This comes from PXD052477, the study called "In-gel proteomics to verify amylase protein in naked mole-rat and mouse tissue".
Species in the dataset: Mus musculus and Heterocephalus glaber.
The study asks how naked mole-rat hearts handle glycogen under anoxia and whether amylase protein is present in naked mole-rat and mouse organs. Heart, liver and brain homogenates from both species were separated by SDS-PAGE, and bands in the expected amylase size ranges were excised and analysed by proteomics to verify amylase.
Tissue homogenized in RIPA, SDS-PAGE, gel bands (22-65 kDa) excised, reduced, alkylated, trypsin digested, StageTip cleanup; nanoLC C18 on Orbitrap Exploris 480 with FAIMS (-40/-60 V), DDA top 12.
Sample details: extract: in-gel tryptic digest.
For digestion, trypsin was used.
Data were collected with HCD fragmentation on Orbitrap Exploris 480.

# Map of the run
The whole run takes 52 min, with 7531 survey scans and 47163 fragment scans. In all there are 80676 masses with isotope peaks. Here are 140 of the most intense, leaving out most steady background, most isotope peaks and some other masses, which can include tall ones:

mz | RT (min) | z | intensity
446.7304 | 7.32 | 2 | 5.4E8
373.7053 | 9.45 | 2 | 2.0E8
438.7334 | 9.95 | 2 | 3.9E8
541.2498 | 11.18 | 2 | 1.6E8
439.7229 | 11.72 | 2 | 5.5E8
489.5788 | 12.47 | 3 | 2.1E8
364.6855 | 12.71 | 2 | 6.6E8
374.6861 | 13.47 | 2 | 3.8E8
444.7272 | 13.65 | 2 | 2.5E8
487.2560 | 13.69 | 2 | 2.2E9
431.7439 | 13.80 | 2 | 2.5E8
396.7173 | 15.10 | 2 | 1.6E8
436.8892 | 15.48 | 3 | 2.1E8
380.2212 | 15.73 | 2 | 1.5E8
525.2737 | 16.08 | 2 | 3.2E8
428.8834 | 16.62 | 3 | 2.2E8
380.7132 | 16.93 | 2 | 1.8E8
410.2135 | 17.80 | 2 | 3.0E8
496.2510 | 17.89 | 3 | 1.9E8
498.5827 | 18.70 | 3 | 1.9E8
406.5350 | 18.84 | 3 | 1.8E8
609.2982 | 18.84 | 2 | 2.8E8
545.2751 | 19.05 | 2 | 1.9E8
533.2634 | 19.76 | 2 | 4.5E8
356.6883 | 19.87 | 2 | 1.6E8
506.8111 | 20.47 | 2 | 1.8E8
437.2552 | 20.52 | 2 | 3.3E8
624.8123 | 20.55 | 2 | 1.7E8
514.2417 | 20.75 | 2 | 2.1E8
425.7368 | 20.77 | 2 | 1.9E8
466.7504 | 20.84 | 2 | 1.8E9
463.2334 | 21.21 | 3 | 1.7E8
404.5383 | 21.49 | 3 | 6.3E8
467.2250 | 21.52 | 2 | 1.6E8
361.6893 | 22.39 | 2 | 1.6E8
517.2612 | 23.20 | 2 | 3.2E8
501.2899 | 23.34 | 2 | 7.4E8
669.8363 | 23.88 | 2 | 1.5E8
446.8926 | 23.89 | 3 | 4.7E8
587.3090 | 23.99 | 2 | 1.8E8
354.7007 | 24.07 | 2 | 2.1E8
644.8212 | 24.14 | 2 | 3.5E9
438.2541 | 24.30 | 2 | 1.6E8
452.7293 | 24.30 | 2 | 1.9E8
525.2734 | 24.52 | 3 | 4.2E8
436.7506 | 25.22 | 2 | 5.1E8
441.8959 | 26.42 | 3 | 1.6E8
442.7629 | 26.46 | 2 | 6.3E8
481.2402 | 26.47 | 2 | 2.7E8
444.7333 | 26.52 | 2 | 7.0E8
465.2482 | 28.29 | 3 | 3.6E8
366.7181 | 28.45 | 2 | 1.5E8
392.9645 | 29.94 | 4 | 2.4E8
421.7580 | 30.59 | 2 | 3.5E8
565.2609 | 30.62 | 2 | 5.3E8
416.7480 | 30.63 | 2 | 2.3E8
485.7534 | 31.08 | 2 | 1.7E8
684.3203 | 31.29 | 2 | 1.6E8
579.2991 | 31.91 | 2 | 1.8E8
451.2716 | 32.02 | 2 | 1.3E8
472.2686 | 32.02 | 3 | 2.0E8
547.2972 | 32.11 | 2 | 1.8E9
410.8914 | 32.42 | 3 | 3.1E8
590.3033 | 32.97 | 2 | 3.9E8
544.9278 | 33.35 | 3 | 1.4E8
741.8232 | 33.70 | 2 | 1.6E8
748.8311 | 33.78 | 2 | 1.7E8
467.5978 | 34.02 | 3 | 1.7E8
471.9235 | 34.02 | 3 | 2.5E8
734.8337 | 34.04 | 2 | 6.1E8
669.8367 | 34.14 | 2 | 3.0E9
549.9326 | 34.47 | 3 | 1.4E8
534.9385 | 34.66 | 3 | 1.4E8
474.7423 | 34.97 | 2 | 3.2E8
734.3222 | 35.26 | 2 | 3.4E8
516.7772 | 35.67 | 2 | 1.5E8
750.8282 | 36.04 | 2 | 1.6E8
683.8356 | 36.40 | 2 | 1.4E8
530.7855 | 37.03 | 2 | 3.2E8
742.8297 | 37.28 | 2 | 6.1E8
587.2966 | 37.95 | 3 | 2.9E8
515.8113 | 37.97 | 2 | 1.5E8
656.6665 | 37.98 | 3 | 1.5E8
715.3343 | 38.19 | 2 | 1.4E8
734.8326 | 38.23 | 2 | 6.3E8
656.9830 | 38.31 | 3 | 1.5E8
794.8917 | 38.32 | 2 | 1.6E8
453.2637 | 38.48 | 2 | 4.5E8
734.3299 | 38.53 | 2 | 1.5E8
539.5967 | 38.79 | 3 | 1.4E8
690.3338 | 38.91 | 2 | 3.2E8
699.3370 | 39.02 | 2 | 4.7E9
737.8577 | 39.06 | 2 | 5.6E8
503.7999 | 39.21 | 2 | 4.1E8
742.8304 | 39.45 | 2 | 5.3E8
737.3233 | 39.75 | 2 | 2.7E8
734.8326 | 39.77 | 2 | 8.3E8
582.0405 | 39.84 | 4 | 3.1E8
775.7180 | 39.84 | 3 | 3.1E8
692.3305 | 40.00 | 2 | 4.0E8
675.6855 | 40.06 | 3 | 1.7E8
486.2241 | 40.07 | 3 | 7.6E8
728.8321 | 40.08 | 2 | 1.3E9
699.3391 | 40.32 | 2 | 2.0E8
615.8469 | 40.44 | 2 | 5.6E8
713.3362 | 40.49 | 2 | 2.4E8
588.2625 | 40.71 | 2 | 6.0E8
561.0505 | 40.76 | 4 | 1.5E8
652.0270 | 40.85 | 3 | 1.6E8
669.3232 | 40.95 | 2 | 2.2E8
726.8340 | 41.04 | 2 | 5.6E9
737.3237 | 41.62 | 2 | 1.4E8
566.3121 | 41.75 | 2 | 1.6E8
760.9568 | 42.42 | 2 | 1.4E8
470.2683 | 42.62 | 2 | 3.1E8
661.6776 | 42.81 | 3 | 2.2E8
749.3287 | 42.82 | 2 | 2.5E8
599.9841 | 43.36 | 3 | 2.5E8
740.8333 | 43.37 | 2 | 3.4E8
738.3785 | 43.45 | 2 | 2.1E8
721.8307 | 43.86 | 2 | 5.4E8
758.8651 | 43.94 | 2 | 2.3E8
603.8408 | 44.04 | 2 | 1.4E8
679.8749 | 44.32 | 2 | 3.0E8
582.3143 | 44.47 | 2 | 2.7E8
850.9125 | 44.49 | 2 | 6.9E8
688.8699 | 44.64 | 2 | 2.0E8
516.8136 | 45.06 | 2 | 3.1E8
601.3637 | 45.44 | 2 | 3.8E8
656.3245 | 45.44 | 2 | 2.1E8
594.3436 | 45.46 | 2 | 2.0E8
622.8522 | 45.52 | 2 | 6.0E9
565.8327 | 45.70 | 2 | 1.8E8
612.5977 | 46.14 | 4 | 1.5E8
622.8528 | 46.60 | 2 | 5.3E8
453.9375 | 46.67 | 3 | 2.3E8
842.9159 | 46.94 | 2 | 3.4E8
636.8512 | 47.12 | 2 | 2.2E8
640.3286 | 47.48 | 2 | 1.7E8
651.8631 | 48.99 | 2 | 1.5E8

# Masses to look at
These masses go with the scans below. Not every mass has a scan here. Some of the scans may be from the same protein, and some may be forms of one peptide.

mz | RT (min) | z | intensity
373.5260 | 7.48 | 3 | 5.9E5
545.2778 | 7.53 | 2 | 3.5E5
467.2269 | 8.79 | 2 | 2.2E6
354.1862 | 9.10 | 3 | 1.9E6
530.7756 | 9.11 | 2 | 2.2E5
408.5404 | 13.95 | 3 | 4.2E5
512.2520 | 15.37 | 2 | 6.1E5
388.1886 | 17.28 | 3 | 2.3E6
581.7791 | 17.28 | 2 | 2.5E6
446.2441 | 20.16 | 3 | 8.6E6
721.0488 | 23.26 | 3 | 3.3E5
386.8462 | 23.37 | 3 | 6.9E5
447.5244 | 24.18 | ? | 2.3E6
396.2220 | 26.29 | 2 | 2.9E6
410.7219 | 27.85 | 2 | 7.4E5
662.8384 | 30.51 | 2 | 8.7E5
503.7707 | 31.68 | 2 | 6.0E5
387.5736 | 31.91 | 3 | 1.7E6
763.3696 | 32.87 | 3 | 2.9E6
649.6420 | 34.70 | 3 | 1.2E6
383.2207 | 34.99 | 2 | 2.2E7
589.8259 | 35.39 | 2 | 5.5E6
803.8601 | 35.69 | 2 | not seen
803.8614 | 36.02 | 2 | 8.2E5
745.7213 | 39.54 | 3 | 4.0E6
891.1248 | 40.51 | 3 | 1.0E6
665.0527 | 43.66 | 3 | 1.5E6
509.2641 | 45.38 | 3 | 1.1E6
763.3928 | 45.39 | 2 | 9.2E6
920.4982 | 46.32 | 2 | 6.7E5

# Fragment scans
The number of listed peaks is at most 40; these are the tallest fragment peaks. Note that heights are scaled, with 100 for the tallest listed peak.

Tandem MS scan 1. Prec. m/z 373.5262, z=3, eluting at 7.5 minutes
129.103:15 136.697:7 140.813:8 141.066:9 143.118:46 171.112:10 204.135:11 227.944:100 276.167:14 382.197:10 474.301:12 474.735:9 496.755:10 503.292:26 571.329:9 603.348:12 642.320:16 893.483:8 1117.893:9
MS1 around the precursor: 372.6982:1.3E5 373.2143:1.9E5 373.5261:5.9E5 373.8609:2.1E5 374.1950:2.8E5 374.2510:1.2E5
What it could be:
* AVANC[Carbamidomethyl]EAAKGK (secure)
Source protein: Fructose-bisphosphate aldolase (Aldob, G5ANC4, Heterocephalus glaber)
Assignments:
129.103,y_1-H2O
143.118,a_2
171.112,b_2
204.135,y_2
382.197,y_7^2
474.301,y_5
474.735,y_9^2
603.348,y_6

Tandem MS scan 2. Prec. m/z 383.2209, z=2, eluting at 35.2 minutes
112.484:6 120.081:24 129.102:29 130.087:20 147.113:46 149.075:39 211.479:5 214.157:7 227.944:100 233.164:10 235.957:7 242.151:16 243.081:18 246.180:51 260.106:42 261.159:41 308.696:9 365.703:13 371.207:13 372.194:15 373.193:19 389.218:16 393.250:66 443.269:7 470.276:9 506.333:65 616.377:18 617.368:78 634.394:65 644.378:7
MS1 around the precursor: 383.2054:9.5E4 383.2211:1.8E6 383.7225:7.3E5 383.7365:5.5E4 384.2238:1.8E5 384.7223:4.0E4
What it could be:
* MGALFVK (favoured)
Assignments:
120.081,F immonium
129.102,y_1-H2O
130.087,y_1-NH3
147.113,y_1
233.164,int. LF-CO
242.151,int. GAL
246.180,y_2
260.106,b_3
261.159,int. LF
373.193,b_4
389.218,int. GALF
393.250,y_3
506.333,y_4
617.368,y_6-NH3
634.394,y_6

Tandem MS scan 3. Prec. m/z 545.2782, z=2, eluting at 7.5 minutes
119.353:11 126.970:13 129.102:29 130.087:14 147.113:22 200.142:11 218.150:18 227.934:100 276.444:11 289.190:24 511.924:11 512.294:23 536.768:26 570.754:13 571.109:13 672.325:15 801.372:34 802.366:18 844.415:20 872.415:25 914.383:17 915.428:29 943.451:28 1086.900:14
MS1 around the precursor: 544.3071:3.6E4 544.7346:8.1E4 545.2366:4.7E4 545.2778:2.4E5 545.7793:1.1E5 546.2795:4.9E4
What it could be:
* RAVANC[Carbamidomethyl]EAAK (probable)
Source protein: Fructose-bisphosphate aldolase (Aldob, G5ANC4, Heterocephalus glaber)
Assignments:
129.102,y_1-H2O
130.087,y_1-NH3
147.113,y_1
200.142,y_2-H2O
218.150,y_2
289.190,y_3
512.294,b_5
536.768,p-NH3^2
672.325,b_6
801.372,b_7
844.415,a_8
872.415,b_8
915.428,y_9-H2O
943.451,b_9

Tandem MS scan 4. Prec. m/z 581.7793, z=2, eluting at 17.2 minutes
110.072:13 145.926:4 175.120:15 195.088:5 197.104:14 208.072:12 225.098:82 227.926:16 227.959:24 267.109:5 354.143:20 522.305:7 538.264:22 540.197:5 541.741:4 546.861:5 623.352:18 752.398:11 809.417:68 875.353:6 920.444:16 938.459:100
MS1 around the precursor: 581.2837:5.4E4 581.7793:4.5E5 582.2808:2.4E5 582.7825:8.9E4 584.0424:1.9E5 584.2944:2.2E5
What it could be:
* SHEGETAYIR (secure)
Source protein: Serine/arginine-rich splicing factor 1 (Srsf1, Q6PDM2, Mus musculus)
Assignments:
110.072,H immonium
175.120,y_1
197.104,a_2
225.098,b_2
267.109,int. HE
354.143,b_3
522.305,y_4
538.264,y_9^2
623.352,y_5
752.398,y_6
809.417,y_7
875.353,b_8
920.444,y_8-H2O
938.459,y_8

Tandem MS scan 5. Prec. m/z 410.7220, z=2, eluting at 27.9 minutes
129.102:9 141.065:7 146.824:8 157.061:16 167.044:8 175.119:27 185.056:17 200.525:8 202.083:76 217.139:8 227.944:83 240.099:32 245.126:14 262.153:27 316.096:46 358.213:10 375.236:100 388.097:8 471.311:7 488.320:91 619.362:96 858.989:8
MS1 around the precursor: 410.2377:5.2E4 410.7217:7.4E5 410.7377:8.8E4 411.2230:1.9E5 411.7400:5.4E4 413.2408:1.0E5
What it could be:
* SNMLLSR (secure)
Source protein: Protein NipSnap homolog 2 isoform 1 (GBAS, A0A0P6J6M8, Heterocephalus glaber)
Assignments:
175.119,y_1
185.056,b_2-NH3
202.083,b_2
245.126,y_2-NH3
262.153,y_2
316.096,b_3-NH3
358.213,y_3-NH3
375.236,y_3
488.320,y_4
619.362,y_5

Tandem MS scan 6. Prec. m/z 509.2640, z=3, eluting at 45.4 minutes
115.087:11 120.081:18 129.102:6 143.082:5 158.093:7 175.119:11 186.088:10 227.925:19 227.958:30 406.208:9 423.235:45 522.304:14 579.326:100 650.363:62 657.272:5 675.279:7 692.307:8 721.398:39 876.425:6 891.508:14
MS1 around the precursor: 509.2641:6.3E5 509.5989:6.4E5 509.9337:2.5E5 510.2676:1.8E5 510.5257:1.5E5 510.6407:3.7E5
What it could be:
* ANNSTFGLAAGVFTR (secure)
Source protein: 4-trimethylaminobutyraldehyde dehydrogenase (ALDH9A1, G5AQ32, Heterocephalus glaber)
Assignments:
115.087,int. AA-CO
120.081,F immonium
143.082,int. AA
158.093,a_2
175.119,y_1
186.088,b_2
406.208,y_3-NH3
423.235,y_3
522.304,y_4
579.326,y_5
650.363,y_6
675.279,b_7-NH3
692.307,b_7
721.398,y_7
876.425,b_9
891.508,y_9

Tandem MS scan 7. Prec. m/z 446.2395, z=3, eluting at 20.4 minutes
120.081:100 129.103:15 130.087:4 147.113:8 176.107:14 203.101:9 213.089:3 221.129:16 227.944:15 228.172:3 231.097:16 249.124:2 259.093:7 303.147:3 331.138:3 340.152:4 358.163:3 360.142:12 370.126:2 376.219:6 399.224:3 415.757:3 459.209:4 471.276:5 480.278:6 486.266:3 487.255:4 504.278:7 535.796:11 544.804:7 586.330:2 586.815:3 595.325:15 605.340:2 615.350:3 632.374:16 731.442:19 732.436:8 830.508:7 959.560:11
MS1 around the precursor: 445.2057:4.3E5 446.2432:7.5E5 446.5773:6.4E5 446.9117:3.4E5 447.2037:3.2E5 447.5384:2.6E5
What it could be:
* FTEEVVKQTQK (probable)
Source protein: 4-trimethylaminobutyraldehyde dehydrogenase (ALDH9A1, G5AQ32, Heterocephalus glaber)
Assignments:
120.081,F immonium
129.103,y_1-H2O
130.087,y_1-NH3
147.113,y_1
203.101,int. TE-CO
213.089,int. TE-H2O
221.129,a_2
228.172,int. VK
231.097,int. TE
249.124,b_2
259.093,int. EE
340.152,int. EEV-H2O
358.163,int. EEV
360.142,int. TEE
376.219,y_3
415.757,y_7^2
459.209,int. TEEV
471.276,y_8-H2O^2
480.278,y_8^2
486.266,y_4-H2O
487.255,y_4-NH3
504.278,y_4
535.796,y_9-H2O^2
544.804,y_9^2
586.330,y_10-H2O^2
586.815,y_10-NH3^2
595.325,y_10^2
615.350,y_5-NH3
632.374,y_5
731.442,y_6
830.508,y_7
959.560,y_8

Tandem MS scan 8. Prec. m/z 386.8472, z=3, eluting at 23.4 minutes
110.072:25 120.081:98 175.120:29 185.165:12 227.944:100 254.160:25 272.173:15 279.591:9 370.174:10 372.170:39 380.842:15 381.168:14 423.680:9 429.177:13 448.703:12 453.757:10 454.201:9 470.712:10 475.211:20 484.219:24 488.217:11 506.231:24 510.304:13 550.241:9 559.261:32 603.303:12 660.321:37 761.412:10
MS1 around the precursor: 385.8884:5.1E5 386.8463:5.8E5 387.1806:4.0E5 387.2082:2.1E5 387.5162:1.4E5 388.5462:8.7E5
What it could be: no reliable match

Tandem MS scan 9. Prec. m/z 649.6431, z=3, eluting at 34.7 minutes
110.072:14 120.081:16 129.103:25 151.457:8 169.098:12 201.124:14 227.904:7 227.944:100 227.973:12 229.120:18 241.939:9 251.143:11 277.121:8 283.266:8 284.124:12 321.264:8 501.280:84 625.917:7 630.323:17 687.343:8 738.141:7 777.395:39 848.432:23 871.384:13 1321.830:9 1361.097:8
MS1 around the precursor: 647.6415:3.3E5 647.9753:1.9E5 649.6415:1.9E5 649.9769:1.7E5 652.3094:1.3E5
What it could be:
* VEPADASATEQAFEPATGR (probable)
Source protein: 4-trimethylaminobutyraldehyde dehydrogenase (ALDH9A1, G5AQ32, Heterocephalus glaber)
Assignments:
120.081,F immonium
169.098,int. PA
201.124,a_2
229.120,b_2
251.143,y_5^2
277.121,int. FE
284.124,int. PAD
501.280,y_5
630.323,y_6
777.395,y_7
848.432,y_8

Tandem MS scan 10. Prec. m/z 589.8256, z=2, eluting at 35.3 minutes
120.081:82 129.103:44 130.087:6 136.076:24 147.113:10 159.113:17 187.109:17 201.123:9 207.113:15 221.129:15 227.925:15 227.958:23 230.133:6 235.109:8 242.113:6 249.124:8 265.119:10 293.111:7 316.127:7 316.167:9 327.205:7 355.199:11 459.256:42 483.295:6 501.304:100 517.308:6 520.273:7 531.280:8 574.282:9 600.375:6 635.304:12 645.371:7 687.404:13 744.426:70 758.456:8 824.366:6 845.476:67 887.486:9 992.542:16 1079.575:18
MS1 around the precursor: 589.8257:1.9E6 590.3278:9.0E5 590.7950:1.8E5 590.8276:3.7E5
What it could be:
* VSFTGSVPTGVK (secure)
Source protein: 4-trimethylaminobutyraldehyde dehydrogenase (ALDH9A1, G5AQ32, Heterocephalus glaber)
Assignments:
120.081,F immonium
129.103,y_1-H2O
130.087,y_1-NH3
147.113,y_1
159.113,a_2
187.109,b_2
207.113,int. SF-CO
221.129,int. FT-CO
235.109,int. SF
249.124,int. FT
316.167,b_3-H2O
355.199,int. VPTG
483.295,y_5-H2O
501.304,y_5
600.375,y_6
687.404,y_7
744.426,y_8
845.476,y_9
992.542,y_10
1079.575,y_11

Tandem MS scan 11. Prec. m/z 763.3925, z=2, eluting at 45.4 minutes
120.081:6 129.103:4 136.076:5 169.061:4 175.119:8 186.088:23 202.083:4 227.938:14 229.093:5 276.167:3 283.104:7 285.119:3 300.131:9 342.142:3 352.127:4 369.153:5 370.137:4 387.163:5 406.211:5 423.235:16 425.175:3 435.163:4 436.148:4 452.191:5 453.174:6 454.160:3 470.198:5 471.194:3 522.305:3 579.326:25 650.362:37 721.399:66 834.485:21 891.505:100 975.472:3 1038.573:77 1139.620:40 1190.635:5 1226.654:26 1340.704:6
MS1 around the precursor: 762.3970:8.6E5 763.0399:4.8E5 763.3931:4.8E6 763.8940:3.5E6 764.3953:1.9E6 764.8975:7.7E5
The same neutral mass as scan 6, in a different charge state and at about the same time. The peaks in common include scan 6's b_2, y_1, y_3, y_4, y_5, y_6, y_7 and y_9.
What it could be:
* ANNSTFGLAAGVFTR (secure)
Source protein: 4-trimethylaminobutyraldehyde dehydrogenase (ALDH9A1, G5AQ32, Heterocephalus glaber)
Assignments:
120.081,F immonium
169.061,b_2-NH3
175.119,y_1
186.088,b_2
202.083,int. NS
229.093,int. NN
276.167,y_2
283.104,b_3-NH3
300.131,b_3
369.153,b_4-H2O
370.137,b_4-NH3
387.163,b_4
406.211,y_3-NH3
423.235,y_3
470.198,b_5-H2O
522.305,y_4
579.326,y_5
650.362,y_6
721.399,y_7
834.485,y_8
891.505,y_9
1038.573,y_10
1139.620,y_11
1226.654,y_12
1340.704,y_13

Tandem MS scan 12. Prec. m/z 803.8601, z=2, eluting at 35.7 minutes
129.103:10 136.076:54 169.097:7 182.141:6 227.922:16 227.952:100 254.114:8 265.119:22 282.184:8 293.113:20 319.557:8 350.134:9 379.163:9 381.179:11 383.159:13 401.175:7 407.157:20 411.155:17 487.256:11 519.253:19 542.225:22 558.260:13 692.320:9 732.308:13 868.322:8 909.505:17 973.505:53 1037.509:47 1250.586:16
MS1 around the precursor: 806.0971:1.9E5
What it could be:
* YEGGYPALM[Oxidation]EVM[Oxidation]SK (probable)
Source protein: Protein NipSnap homolog 2 isoform 1 (GBAS, A0A0P6J6M8, Heterocephalus glaber)
Assignments:
129.103,y_1-H2O
136.076,Y immonium
265.119,a_2
293.113,b_2
350.134,b_3
379.163,a_4
381.179,y_3
407.157,b_4
487.256,y_9-CH4SO^2
519.253,y_9^2
558.260,int. PALM[Oxidation]E
973.505,y_9-CH4SO
1037.509,y_9

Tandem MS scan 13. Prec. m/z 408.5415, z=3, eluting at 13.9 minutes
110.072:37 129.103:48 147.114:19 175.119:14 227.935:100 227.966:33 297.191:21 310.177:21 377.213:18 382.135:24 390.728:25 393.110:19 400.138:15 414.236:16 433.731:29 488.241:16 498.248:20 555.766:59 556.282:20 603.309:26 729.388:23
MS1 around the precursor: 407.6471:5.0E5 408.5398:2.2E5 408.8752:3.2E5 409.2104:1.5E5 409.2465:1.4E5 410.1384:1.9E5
What it could be:
* LDEHYQKYK (secure)
Source protein: Prefoldin subunit 3 (VBP1, A0A0P6J093, Heterocephalus glaber)
Assignments:
110.072,H immonium
129.103,y_1-H2O
147.114,y_1
310.177,y_2
382.135,int. DEH
433.731,y_6^2
498.248,y_7^2
555.766,y_8^2
729.388,y_5

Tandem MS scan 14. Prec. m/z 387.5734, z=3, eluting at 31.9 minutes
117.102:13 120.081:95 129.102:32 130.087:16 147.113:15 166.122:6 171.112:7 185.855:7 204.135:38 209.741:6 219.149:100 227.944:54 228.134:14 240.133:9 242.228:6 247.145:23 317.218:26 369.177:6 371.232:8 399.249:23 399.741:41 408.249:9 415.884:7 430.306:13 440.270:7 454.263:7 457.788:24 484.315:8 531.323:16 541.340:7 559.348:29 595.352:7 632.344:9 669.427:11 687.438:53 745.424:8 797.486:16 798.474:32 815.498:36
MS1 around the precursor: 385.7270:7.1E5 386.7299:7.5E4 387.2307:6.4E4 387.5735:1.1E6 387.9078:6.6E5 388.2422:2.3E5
What it could be:
* VFVQKEILGK (secure)
Source protein: 4-trimethylaminobutyraldehyde dehydrogenase (ALDH9A1, G5AQ32, Heterocephalus glaber)
Assignments:
120.081,F immonium
129.102,y_1-H2O
130.087,y_1-NH3
147.113,y_1
171.112,int. LG
204.135,y_2
219.149,a_2
228.134,int. VQ
247.145,b_2
317.218,y_3
371.232,int. KEI
399.249,y_7-H2O^2
399.741,y_7-NH3^2
408.249,y_7^2
430.306,y_4
457.788,y_8^2
484.315,int. KEIL
531.323,y_9^2
541.340,y_5-H2O
559.348,y_5
669.427,y_6-H2O
687.438,y_6
797.486,y_7-H2O
798.474,y_7-NH3
815.498,y_7

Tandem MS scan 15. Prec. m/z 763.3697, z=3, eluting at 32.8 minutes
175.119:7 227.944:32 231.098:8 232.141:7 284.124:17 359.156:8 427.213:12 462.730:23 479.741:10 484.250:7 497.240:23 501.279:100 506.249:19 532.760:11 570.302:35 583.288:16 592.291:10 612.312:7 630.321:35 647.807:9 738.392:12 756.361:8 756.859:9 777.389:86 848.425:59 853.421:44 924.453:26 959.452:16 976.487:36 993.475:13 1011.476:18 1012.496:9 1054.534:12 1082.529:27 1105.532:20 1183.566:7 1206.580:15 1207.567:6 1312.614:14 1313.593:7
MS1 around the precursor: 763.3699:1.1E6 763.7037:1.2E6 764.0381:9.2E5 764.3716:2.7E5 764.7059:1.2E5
Against scan 9, the neutral mass is about 341.18 Da heavier. Shared peaks include that scan's y_5, y_6, y_7 and y_8. Moved by the same mass: scan 9's b_2 to 570.302 (b_6 here).
What it could be:
* GGARVEPADASATEQAFEPATGR (secure)
Source protein: 4-trimethylaminobutyraldehyde dehydrogenase (ALDH9A1, G5AQ32, Heterocephalus glaber)
Assignments:
175.119,y_1
231.098,int. TE
232.141,y_2
284.124,int. PAD
359.156,int. TEQ
427.213,b_9^2
462.730,b_10^2
479.741,y_9-H2O^2
484.250,y_5-NH3
497.240,b_11-H2O^2
501.279,y_5
506.249,b_11^2
532.760,b_12-H2O^2
570.302,b_6
583.288,b_13-H2O^2
592.291,b_13^2
612.312,y_6-H2O
630.321,y_6
647.807,b_14-H2O^2
738.392,b_8
756.361,b_16^2
756.859,b_16^2 isotope
777.389,y_7
848.425,y_8
853.421,b_9
924.453,b_10
959.452,y_9-NH3
976.487,y_9
993.475,b_11-H2O
1011.476,b_11
1054.534,a_12
1082.529,b_12
1105.532,y_10
1183.566,b_13
1206.580,y_11
1312.614,b_14

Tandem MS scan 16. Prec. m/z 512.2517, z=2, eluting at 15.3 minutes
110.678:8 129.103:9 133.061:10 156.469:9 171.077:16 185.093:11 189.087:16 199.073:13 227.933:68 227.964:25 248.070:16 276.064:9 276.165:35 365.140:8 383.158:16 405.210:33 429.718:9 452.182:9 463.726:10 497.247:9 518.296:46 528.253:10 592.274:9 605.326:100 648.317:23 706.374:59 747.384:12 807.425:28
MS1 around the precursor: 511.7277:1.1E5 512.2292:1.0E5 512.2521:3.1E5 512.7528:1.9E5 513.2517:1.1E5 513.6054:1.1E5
What it could be:
* ESTTSLETR (secure)
Source protein: Prefoldin subunit 3 (VBP1, A0A0P6J093, Heterocephalus glaber)
Assignments:
189.087,a_2
199.073,b_2-H2O
276.165,y_2
405.210,y_3
518.296,y_4
605.326,y_5
706.374,y_6
807.425,y_7

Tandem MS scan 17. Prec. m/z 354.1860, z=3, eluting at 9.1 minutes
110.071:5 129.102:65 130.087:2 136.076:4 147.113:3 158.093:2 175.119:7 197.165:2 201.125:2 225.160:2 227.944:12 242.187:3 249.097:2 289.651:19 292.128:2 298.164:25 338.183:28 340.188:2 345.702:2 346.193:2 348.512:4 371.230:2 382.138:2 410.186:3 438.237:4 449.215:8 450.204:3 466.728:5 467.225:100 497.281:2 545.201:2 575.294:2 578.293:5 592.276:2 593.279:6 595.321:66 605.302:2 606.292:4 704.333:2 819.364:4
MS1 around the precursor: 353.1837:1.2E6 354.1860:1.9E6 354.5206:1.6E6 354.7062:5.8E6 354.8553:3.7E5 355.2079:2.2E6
What it could be:
* KLDEHYQK (probable)
Source protein: Prefoldin subunit 3 (VBP1, A0A0P6J093, Heterocephalus glaber)
Assignments:
110.071,H immonium
129.102,y_1-H2O
130.087,y_1-NH3
136.076,Y immonium
147.113,y_1
225.160,b_2-NH3
242.187,b_2
340.188,b_3-NH3
348.512,p-NH3^3
410.186,y_6^2
438.237,y_3
466.728,y_7^2
575.294,y_4
605.302,b_5-H2O
606.292,b_5-NH3
704.333,y_5
819.364,y_6

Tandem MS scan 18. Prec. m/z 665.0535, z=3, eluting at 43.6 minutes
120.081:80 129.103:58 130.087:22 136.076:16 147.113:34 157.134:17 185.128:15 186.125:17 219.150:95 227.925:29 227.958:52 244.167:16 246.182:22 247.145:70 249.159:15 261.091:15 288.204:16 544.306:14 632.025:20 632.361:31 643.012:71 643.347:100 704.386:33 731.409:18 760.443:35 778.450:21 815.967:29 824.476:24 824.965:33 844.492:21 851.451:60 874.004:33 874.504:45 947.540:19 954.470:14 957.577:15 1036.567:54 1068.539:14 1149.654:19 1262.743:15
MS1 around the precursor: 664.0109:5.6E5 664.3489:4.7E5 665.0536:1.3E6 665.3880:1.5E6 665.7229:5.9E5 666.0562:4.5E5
Against scan 14, the neutral mass is about 832.44 Da heavier. The peaks in common include scan 14's b_2 and y_1. Moved by the same mass, divided by the ion's charge: scan 14's y_2 to 1036.567 (y_9 here), y_3 to 1149.654 (y_10 here), y_4 to 1262.743 (y_11 here), y_7^2 to 824.476 (y_14^2 here), y_8^2 to 874.004 (y_15^2 here).
What it could be:
* VFVQKEILGKFTEEVVK (secure)
Source protein: 4-trimethylaminobutyraldehyde dehydrogenase (ALDH9A1, G5AQ32, Heterocephalus glaber)
Assignments:
120.081,F immonium
129.103,y_1-H2O
130.087,y_1-NH3
147.113,y_1
186.125,int. GK
219.150,a_2
246.182,y_2
247.145,b_2
632.025,y_16^3
632.361,y_16^3 isotope
704.386,y_6
731.409,b_6
760.443,b_13^2
815.967,y_14-NH3^2
824.476,y_14^2
824.965,b_14^2
844.492,b_7
851.451,y_7
874.004,y_15^2
874.504,y_15^2 isotope
947.540,y_16^2
957.577,b_8
1036.567,y_9
1149.654,y_10
1262.743,y_11

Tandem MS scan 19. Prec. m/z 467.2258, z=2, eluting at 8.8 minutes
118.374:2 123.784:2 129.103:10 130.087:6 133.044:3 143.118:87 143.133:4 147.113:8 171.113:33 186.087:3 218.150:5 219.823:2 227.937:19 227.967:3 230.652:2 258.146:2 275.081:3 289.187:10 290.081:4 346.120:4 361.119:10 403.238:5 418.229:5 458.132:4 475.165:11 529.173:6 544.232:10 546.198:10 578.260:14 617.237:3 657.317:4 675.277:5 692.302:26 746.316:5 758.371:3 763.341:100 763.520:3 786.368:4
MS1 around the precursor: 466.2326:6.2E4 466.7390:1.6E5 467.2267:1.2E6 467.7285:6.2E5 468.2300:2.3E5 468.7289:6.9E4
Against scan 3, this peptide measures about 156.10 Da lighter. Recurring here: scan 3's y_1, y_2 and y_3.
What it could be:
* AVANC[Carbamidomethyl]EAAK (secure)
Source protein: Fructose-bisphosphate aldolase (Aldob, G5ANC4, Heterocephalus glaber)
Assignments:
129.103,y_1-H2O
130.087,y_1-NH3
133.044,C(cam) immonium
143.118,a_2
147.113,y_1
171.113,b_2
186.087,int. AN
218.150,y_2
275.081,int. NC[Carbamidomethyl]
289.187,y_3
290.081,int. C[Carbamidomethyl]E
346.120,int. ANC[Carbamidomethyl]
361.119,int. C[Carbamidomethyl]EA
418.229,y_4
578.260,y_5
675.277,y_6-NH3
692.302,y_6
746.316,y_7-NH3
763.341,y_7

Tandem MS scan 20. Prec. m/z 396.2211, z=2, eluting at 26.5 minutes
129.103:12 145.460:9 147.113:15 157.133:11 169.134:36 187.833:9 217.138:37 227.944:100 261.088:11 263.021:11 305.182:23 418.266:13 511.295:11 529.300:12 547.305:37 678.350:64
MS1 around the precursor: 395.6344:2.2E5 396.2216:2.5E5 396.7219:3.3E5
What it could be:
* IMELSAK (secure)
Source protein: 4-trimethylaminobutyraldehyde dehydrogenase (ALDH9A1, G5AQ32, Heterocephalus glaber)
Assignments:
129.103,y_1-H2O
147.113,y_1
217.138,a_2
261.088,int. ME
305.182,y_3
418.266,y_4
529.300,y_5-H2O
547.305,y_5
678.350,y_6

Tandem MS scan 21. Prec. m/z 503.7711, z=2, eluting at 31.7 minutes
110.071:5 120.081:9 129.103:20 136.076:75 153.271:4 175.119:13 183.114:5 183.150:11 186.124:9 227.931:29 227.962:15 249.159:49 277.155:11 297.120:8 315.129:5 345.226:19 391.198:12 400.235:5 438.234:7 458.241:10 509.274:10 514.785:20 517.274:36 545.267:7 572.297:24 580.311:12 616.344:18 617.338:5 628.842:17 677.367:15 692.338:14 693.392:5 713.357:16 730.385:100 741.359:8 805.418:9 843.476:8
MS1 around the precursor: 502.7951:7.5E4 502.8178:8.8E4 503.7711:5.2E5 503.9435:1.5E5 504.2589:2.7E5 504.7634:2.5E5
What it could be:
* YINVGDVAR (secure)
Source protein: Adenylate kinase isoenzyme 6 (LOC106010804, A0AAX6R2V7, Heterocephalus glaber)
Assignments:
136.076,Y immonium
175.119,y_1
249.159,a_2
277.155,b_2
345.226,y_3
391.198,b_3
517.274,y_5
616.344,y_6
713.357,y_7-NH3
730.385,y_7
843.476,y_8

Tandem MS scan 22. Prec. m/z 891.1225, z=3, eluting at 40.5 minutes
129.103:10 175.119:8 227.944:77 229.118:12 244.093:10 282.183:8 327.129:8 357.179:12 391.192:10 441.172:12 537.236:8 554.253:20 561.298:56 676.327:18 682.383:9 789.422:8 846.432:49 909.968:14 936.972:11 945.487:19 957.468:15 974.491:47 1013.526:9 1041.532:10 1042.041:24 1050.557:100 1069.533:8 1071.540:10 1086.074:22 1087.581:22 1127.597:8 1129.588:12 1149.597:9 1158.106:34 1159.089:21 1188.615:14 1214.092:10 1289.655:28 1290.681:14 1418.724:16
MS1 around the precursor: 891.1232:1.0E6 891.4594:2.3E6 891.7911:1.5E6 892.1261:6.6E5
What it could be:
* LDQGSAPLAGTNKETTIQGLDGLSER (secure)
Source protein: Fructose-bisphosphate aldolase (Aldob, G5ANC4, Heterocephalus glaber)
Assignments:
175.119,y_1
229.118,b_2
244.093,int. DQ
282.183,int. APL
357.179,b_3
391.192,y_3
554.253,b_6-H2O
561.298,y_5
676.327,y_6
789.422,y_7
846.432,y_8
909.968,y_17^2
936.972,y_18-NH3^2
945.487,y_18^2
957.468,y_9-NH3
974.491,y_9
1041.532,y_20-H2O^2
1042.041,y_20-NH3^2
1050.557,y_20^2
1086.074,y_21^2
1087.581,y_10
1129.588,y_22^2
1149.597,y_23-NH3^2
1158.106,y_23^2
1188.615,y_11
1289.655,y_12
1418.724,y_13

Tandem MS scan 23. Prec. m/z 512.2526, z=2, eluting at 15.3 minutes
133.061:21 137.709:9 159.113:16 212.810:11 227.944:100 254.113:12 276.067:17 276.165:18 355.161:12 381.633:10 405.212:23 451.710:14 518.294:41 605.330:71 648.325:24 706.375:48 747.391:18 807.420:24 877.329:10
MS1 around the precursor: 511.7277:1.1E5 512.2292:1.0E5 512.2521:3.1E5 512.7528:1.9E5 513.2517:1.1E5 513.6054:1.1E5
The same precursor as scan 16 and at about the same time. Recurring here: scan 16's y_2, y_3, y_4, y_5, y_6 and y_7.
What it could be:
* ESTTSLETR (secure)
Source protein: Prefoldin subunit 3 (VBP1, A0A0P6J093, Heterocephalus glaber)
Assignments:
276.165,y_2
405.212,y_3
518.294,y_4
605.330,y_5
706.375,y_6
807.420,y_7

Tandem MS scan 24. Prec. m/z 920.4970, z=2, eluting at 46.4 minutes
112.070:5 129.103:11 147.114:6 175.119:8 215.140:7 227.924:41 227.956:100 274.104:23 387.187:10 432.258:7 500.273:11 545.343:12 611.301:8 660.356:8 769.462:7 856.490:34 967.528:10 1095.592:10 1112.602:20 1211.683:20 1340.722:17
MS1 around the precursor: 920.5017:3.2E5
What it could be:
* TGDLLEVQQPVDLGSLR (secure)
Source protein: 5-oxoprolinase isoform X2 (Oplah, A0AAX6SCI1, Heterocephalus glaber)
Assignments:
175.119,y_1
274.104,b_3
387.187,b_4
432.258,y_4
500.273,b_5
545.343,y_5
611.301,b_6-H2O
856.490,y_8
967.528,y_9-NH3
1095.592,y_10-NH3
1112.602,y_10
1211.683,y_11
1340.722,y_12

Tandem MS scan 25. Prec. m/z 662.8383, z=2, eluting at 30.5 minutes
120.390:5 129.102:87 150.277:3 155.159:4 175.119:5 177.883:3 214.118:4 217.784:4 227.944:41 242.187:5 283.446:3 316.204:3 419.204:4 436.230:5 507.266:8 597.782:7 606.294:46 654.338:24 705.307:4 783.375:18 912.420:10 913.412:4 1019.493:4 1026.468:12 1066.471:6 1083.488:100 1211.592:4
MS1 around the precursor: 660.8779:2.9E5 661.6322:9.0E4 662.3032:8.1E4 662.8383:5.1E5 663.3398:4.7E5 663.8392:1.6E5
What it could be:
* LKGNEEFANFR (secure)
Source protein: Protein NipSnap homolog 2 isoform 1 (GBAS, A0A0P6J6M8, Heterocephalus glaber)
Assignments:
175.119,y_1
242.187,b_2
419.204,y_3-NH3
436.230,y_3
507.266,y_4
597.782,y_10-NH3^2
606.294,y_10^2
654.338,y_5
783.375,y_6
912.420,y_7
1026.468,y_8
1066.471,y_9-NH3
1083.488,y_9
1211.592,y_10

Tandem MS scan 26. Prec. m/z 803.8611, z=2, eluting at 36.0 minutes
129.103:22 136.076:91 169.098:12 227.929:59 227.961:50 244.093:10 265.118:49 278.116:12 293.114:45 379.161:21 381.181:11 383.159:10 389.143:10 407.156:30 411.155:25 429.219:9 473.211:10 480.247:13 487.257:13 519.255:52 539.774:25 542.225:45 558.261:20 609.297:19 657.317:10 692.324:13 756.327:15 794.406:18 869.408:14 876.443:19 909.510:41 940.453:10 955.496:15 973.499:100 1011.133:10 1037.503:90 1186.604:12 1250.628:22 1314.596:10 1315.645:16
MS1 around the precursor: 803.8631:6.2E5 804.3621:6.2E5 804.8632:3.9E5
The same precursor as scan 12 and at about the same time. The peaks in common include scan 12's b_2, b_4, y_3, y_9 and y_9^2.
What it could be:
* YEGGYPALM[Oxidation]EVM[Oxidation]SK (secure)
Source protein: Protein NipSnap homolog 2 isoform 1 (GBAS, A0A0P6J6M8, Heterocephalus glaber)
Assignments:
129.103,y_1-H2O
136.076,Y immonium
169.098,int. PA
244.093,int. EGG
265.118,a_2
278.116,int. GGY
293.114,b_2
379.161,a_4
381.181,y_3
389.143,b_4-H2O
407.156,b_4
429.219,int. PALM[Oxidation]
480.247,y_4
487.257,y_9-CH4SO^2
519.255,y_9^2
558.261,int. PALM[Oxidation]E
609.297,y_5
756.327,y_6
869.408,y_7
940.453,y_8
973.499,y_9-CH4SO
1037.503,y_9
1314.596,y_12

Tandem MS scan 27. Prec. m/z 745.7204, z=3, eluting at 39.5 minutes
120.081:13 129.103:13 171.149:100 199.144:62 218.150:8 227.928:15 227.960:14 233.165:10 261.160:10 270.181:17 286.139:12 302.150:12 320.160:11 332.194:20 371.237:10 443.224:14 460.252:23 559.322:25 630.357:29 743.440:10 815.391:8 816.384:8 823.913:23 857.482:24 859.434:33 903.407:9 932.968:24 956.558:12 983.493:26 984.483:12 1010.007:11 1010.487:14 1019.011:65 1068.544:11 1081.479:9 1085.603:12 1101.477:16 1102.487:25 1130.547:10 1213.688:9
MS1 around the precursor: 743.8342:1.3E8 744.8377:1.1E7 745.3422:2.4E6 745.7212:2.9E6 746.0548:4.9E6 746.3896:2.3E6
What it could be:
* VVATFAC[Carbamidomethyl]SGEKEVNLAVQNAK (secure)
Source protein: 4-trimethylaminobutyraldehyde dehydrogenase (ALDH9A1, G5AQ32, Heterocephalus glaber)
Assignments:
120.081,F immonium
129.103,y_1-H2O
171.149,a_2
199.144,b_2
218.150,y_2
270.181,b_3
302.150,int. ATF-H2O
320.160,int. ATF
332.194,y_3
443.224,y_4-NH3
460.252,y_4
559.322,y_5
630.357,y_6
743.440,y_7
823.913,y_15^2
857.482,y_8
859.434,y_16^2
932.968,y_17^2
956.558,y_9
983.493,y_18^2
1010.007,y_19-H2O^2
1010.487,y_19-NH3^2
1019.011,y_19^2
1068.544,y_20^2
1085.603,y_10
1213.688,y_11

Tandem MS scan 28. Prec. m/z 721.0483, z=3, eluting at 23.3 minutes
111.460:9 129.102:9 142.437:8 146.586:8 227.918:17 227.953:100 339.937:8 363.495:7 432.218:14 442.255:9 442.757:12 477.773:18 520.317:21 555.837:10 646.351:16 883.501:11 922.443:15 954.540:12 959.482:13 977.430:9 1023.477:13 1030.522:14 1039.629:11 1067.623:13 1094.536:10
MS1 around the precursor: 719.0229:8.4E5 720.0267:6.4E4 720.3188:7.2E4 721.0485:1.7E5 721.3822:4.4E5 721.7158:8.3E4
What it could be:
* IIREQKDAIATM[Oxidation]ETINNGK (probable)
Source protein: 4-trimethylaminobutyraldehyde dehydrogenase (ALDH9A1, G5AQ32, Heterocephalus glaber)
Assignments:
129.102,y_1-H2O
432.218,y_4
442.255,b_7^2
477.773,b_8^2
646.351,y_6
883.501,b_7
922.443,y_8
954.540,b_8
959.482,y_17-NH3^2
1023.477,y_9
1030.522,y_10-CH4SO
1039.629,a_9
1067.623,b_9

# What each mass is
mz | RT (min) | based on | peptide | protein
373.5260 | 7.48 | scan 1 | AVANC[Carbamidomethyl]EAAKGK | Aldob
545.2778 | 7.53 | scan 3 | RAVANC[Carbamidomethyl]EAAK | Aldob
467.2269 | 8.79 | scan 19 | AVANC[Carbamidomethyl]EAAK | Aldob
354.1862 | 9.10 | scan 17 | KLDEHYQK | VBP1
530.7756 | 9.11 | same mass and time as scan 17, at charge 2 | KLDEHYQK | VBP1
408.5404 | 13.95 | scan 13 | LDEHYQKYK | VBP1
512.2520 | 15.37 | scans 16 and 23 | ESTTSLETR | VBP1
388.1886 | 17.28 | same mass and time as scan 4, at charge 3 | SHEGETAYIR | Srsf1
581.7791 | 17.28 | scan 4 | SHEGETAYIR | Srsf1
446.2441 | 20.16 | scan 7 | FTEEVVKQTQK | ALDH9A1
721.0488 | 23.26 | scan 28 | IIREQKDAIATM[Oxidation]ETINNGK | ALDH9A1
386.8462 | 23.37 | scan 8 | not assigned | -
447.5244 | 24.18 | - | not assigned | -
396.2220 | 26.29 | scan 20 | IMELSAK | ALDH9A1
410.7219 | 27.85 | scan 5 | SNMLLSR | GBAS
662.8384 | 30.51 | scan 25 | LKGNEEFANFR | GBAS
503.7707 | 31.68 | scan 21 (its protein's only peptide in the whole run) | YINVGDVAR | Adenylate kinase isoenzyme 6 (A0AAX6R2V7) (rests on one peptide)
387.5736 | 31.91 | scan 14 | VFVQKEILGK | ALDH9A1
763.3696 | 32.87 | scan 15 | GGARVEPADASATEQAFEPATGR | ALDH9A1
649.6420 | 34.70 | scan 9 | VEPADASATEQAFEPATGR | ALDH9A1
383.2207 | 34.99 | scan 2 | MGALFVK (uncertain) | -
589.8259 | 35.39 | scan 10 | VSFTGSVPTGVK | ALDH9A1
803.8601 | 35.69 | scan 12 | YEGGYPALM[Oxidation]EVM[Oxidation]SK | GBAS
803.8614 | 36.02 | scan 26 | YEGGYPALM[Oxidation]EVM[Oxidation]SK | GBAS
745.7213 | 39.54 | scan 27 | VVATFAC[Carbamidomethyl]SGEKEVNLAVQNAK | ALDH9A1
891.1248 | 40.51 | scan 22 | LDQGSAPLAGTNKETTIQGLDGLSER | Aldob
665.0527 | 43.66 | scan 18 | VFVQKEILGKFTEEVVK | ALDH9A1
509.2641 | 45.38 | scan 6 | ANNSTFGLAAGVFTR | ALDH9A1
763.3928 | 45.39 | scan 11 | ANNSTFGLAAGVFTR | ALDH9A1
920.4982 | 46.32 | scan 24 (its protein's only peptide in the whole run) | TGDLLEVQQPVDLGSLR | Oplah (rests on one peptide)

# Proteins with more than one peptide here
- Scans 1, 3, 19 and 22: 4 peptides of Fructose-bisphosphate aldolase (Aldob, G5ANC4, Heterocephalus glaber). These scans cover residues 109-134 and 331-342 of its 364 residues.
- Scans 5, 12, 25 and 26: 3 peptides of Protein NipSnap homolog 2 isoform 1 (GBAS, A0A0P6J6M8, Heterocephalus glaber). These scans cover residues 130-154 and 158-164 of its 286 residues.
- Scans 6, 7, 9, 10, 11, 14, 15, 18, 20, 27 and 28: 10 peptides of 4-trimethylaminobutyraldehyde dehydrogenase (ALDH9A1, G5AQ32, Heterocephalus glaber). These scans cover residues 40-83, 107-125, 252-270, 318-338 and 436-450 of its 518 residues.
- Scans 13, 16, 17 and 23: 3 peptides of Prefoldin subunit 3 (VBP1, A0A0P6J093, Heterocephalus glaber). These scans cover residues 52-61 and 96-104 of its 197 residues.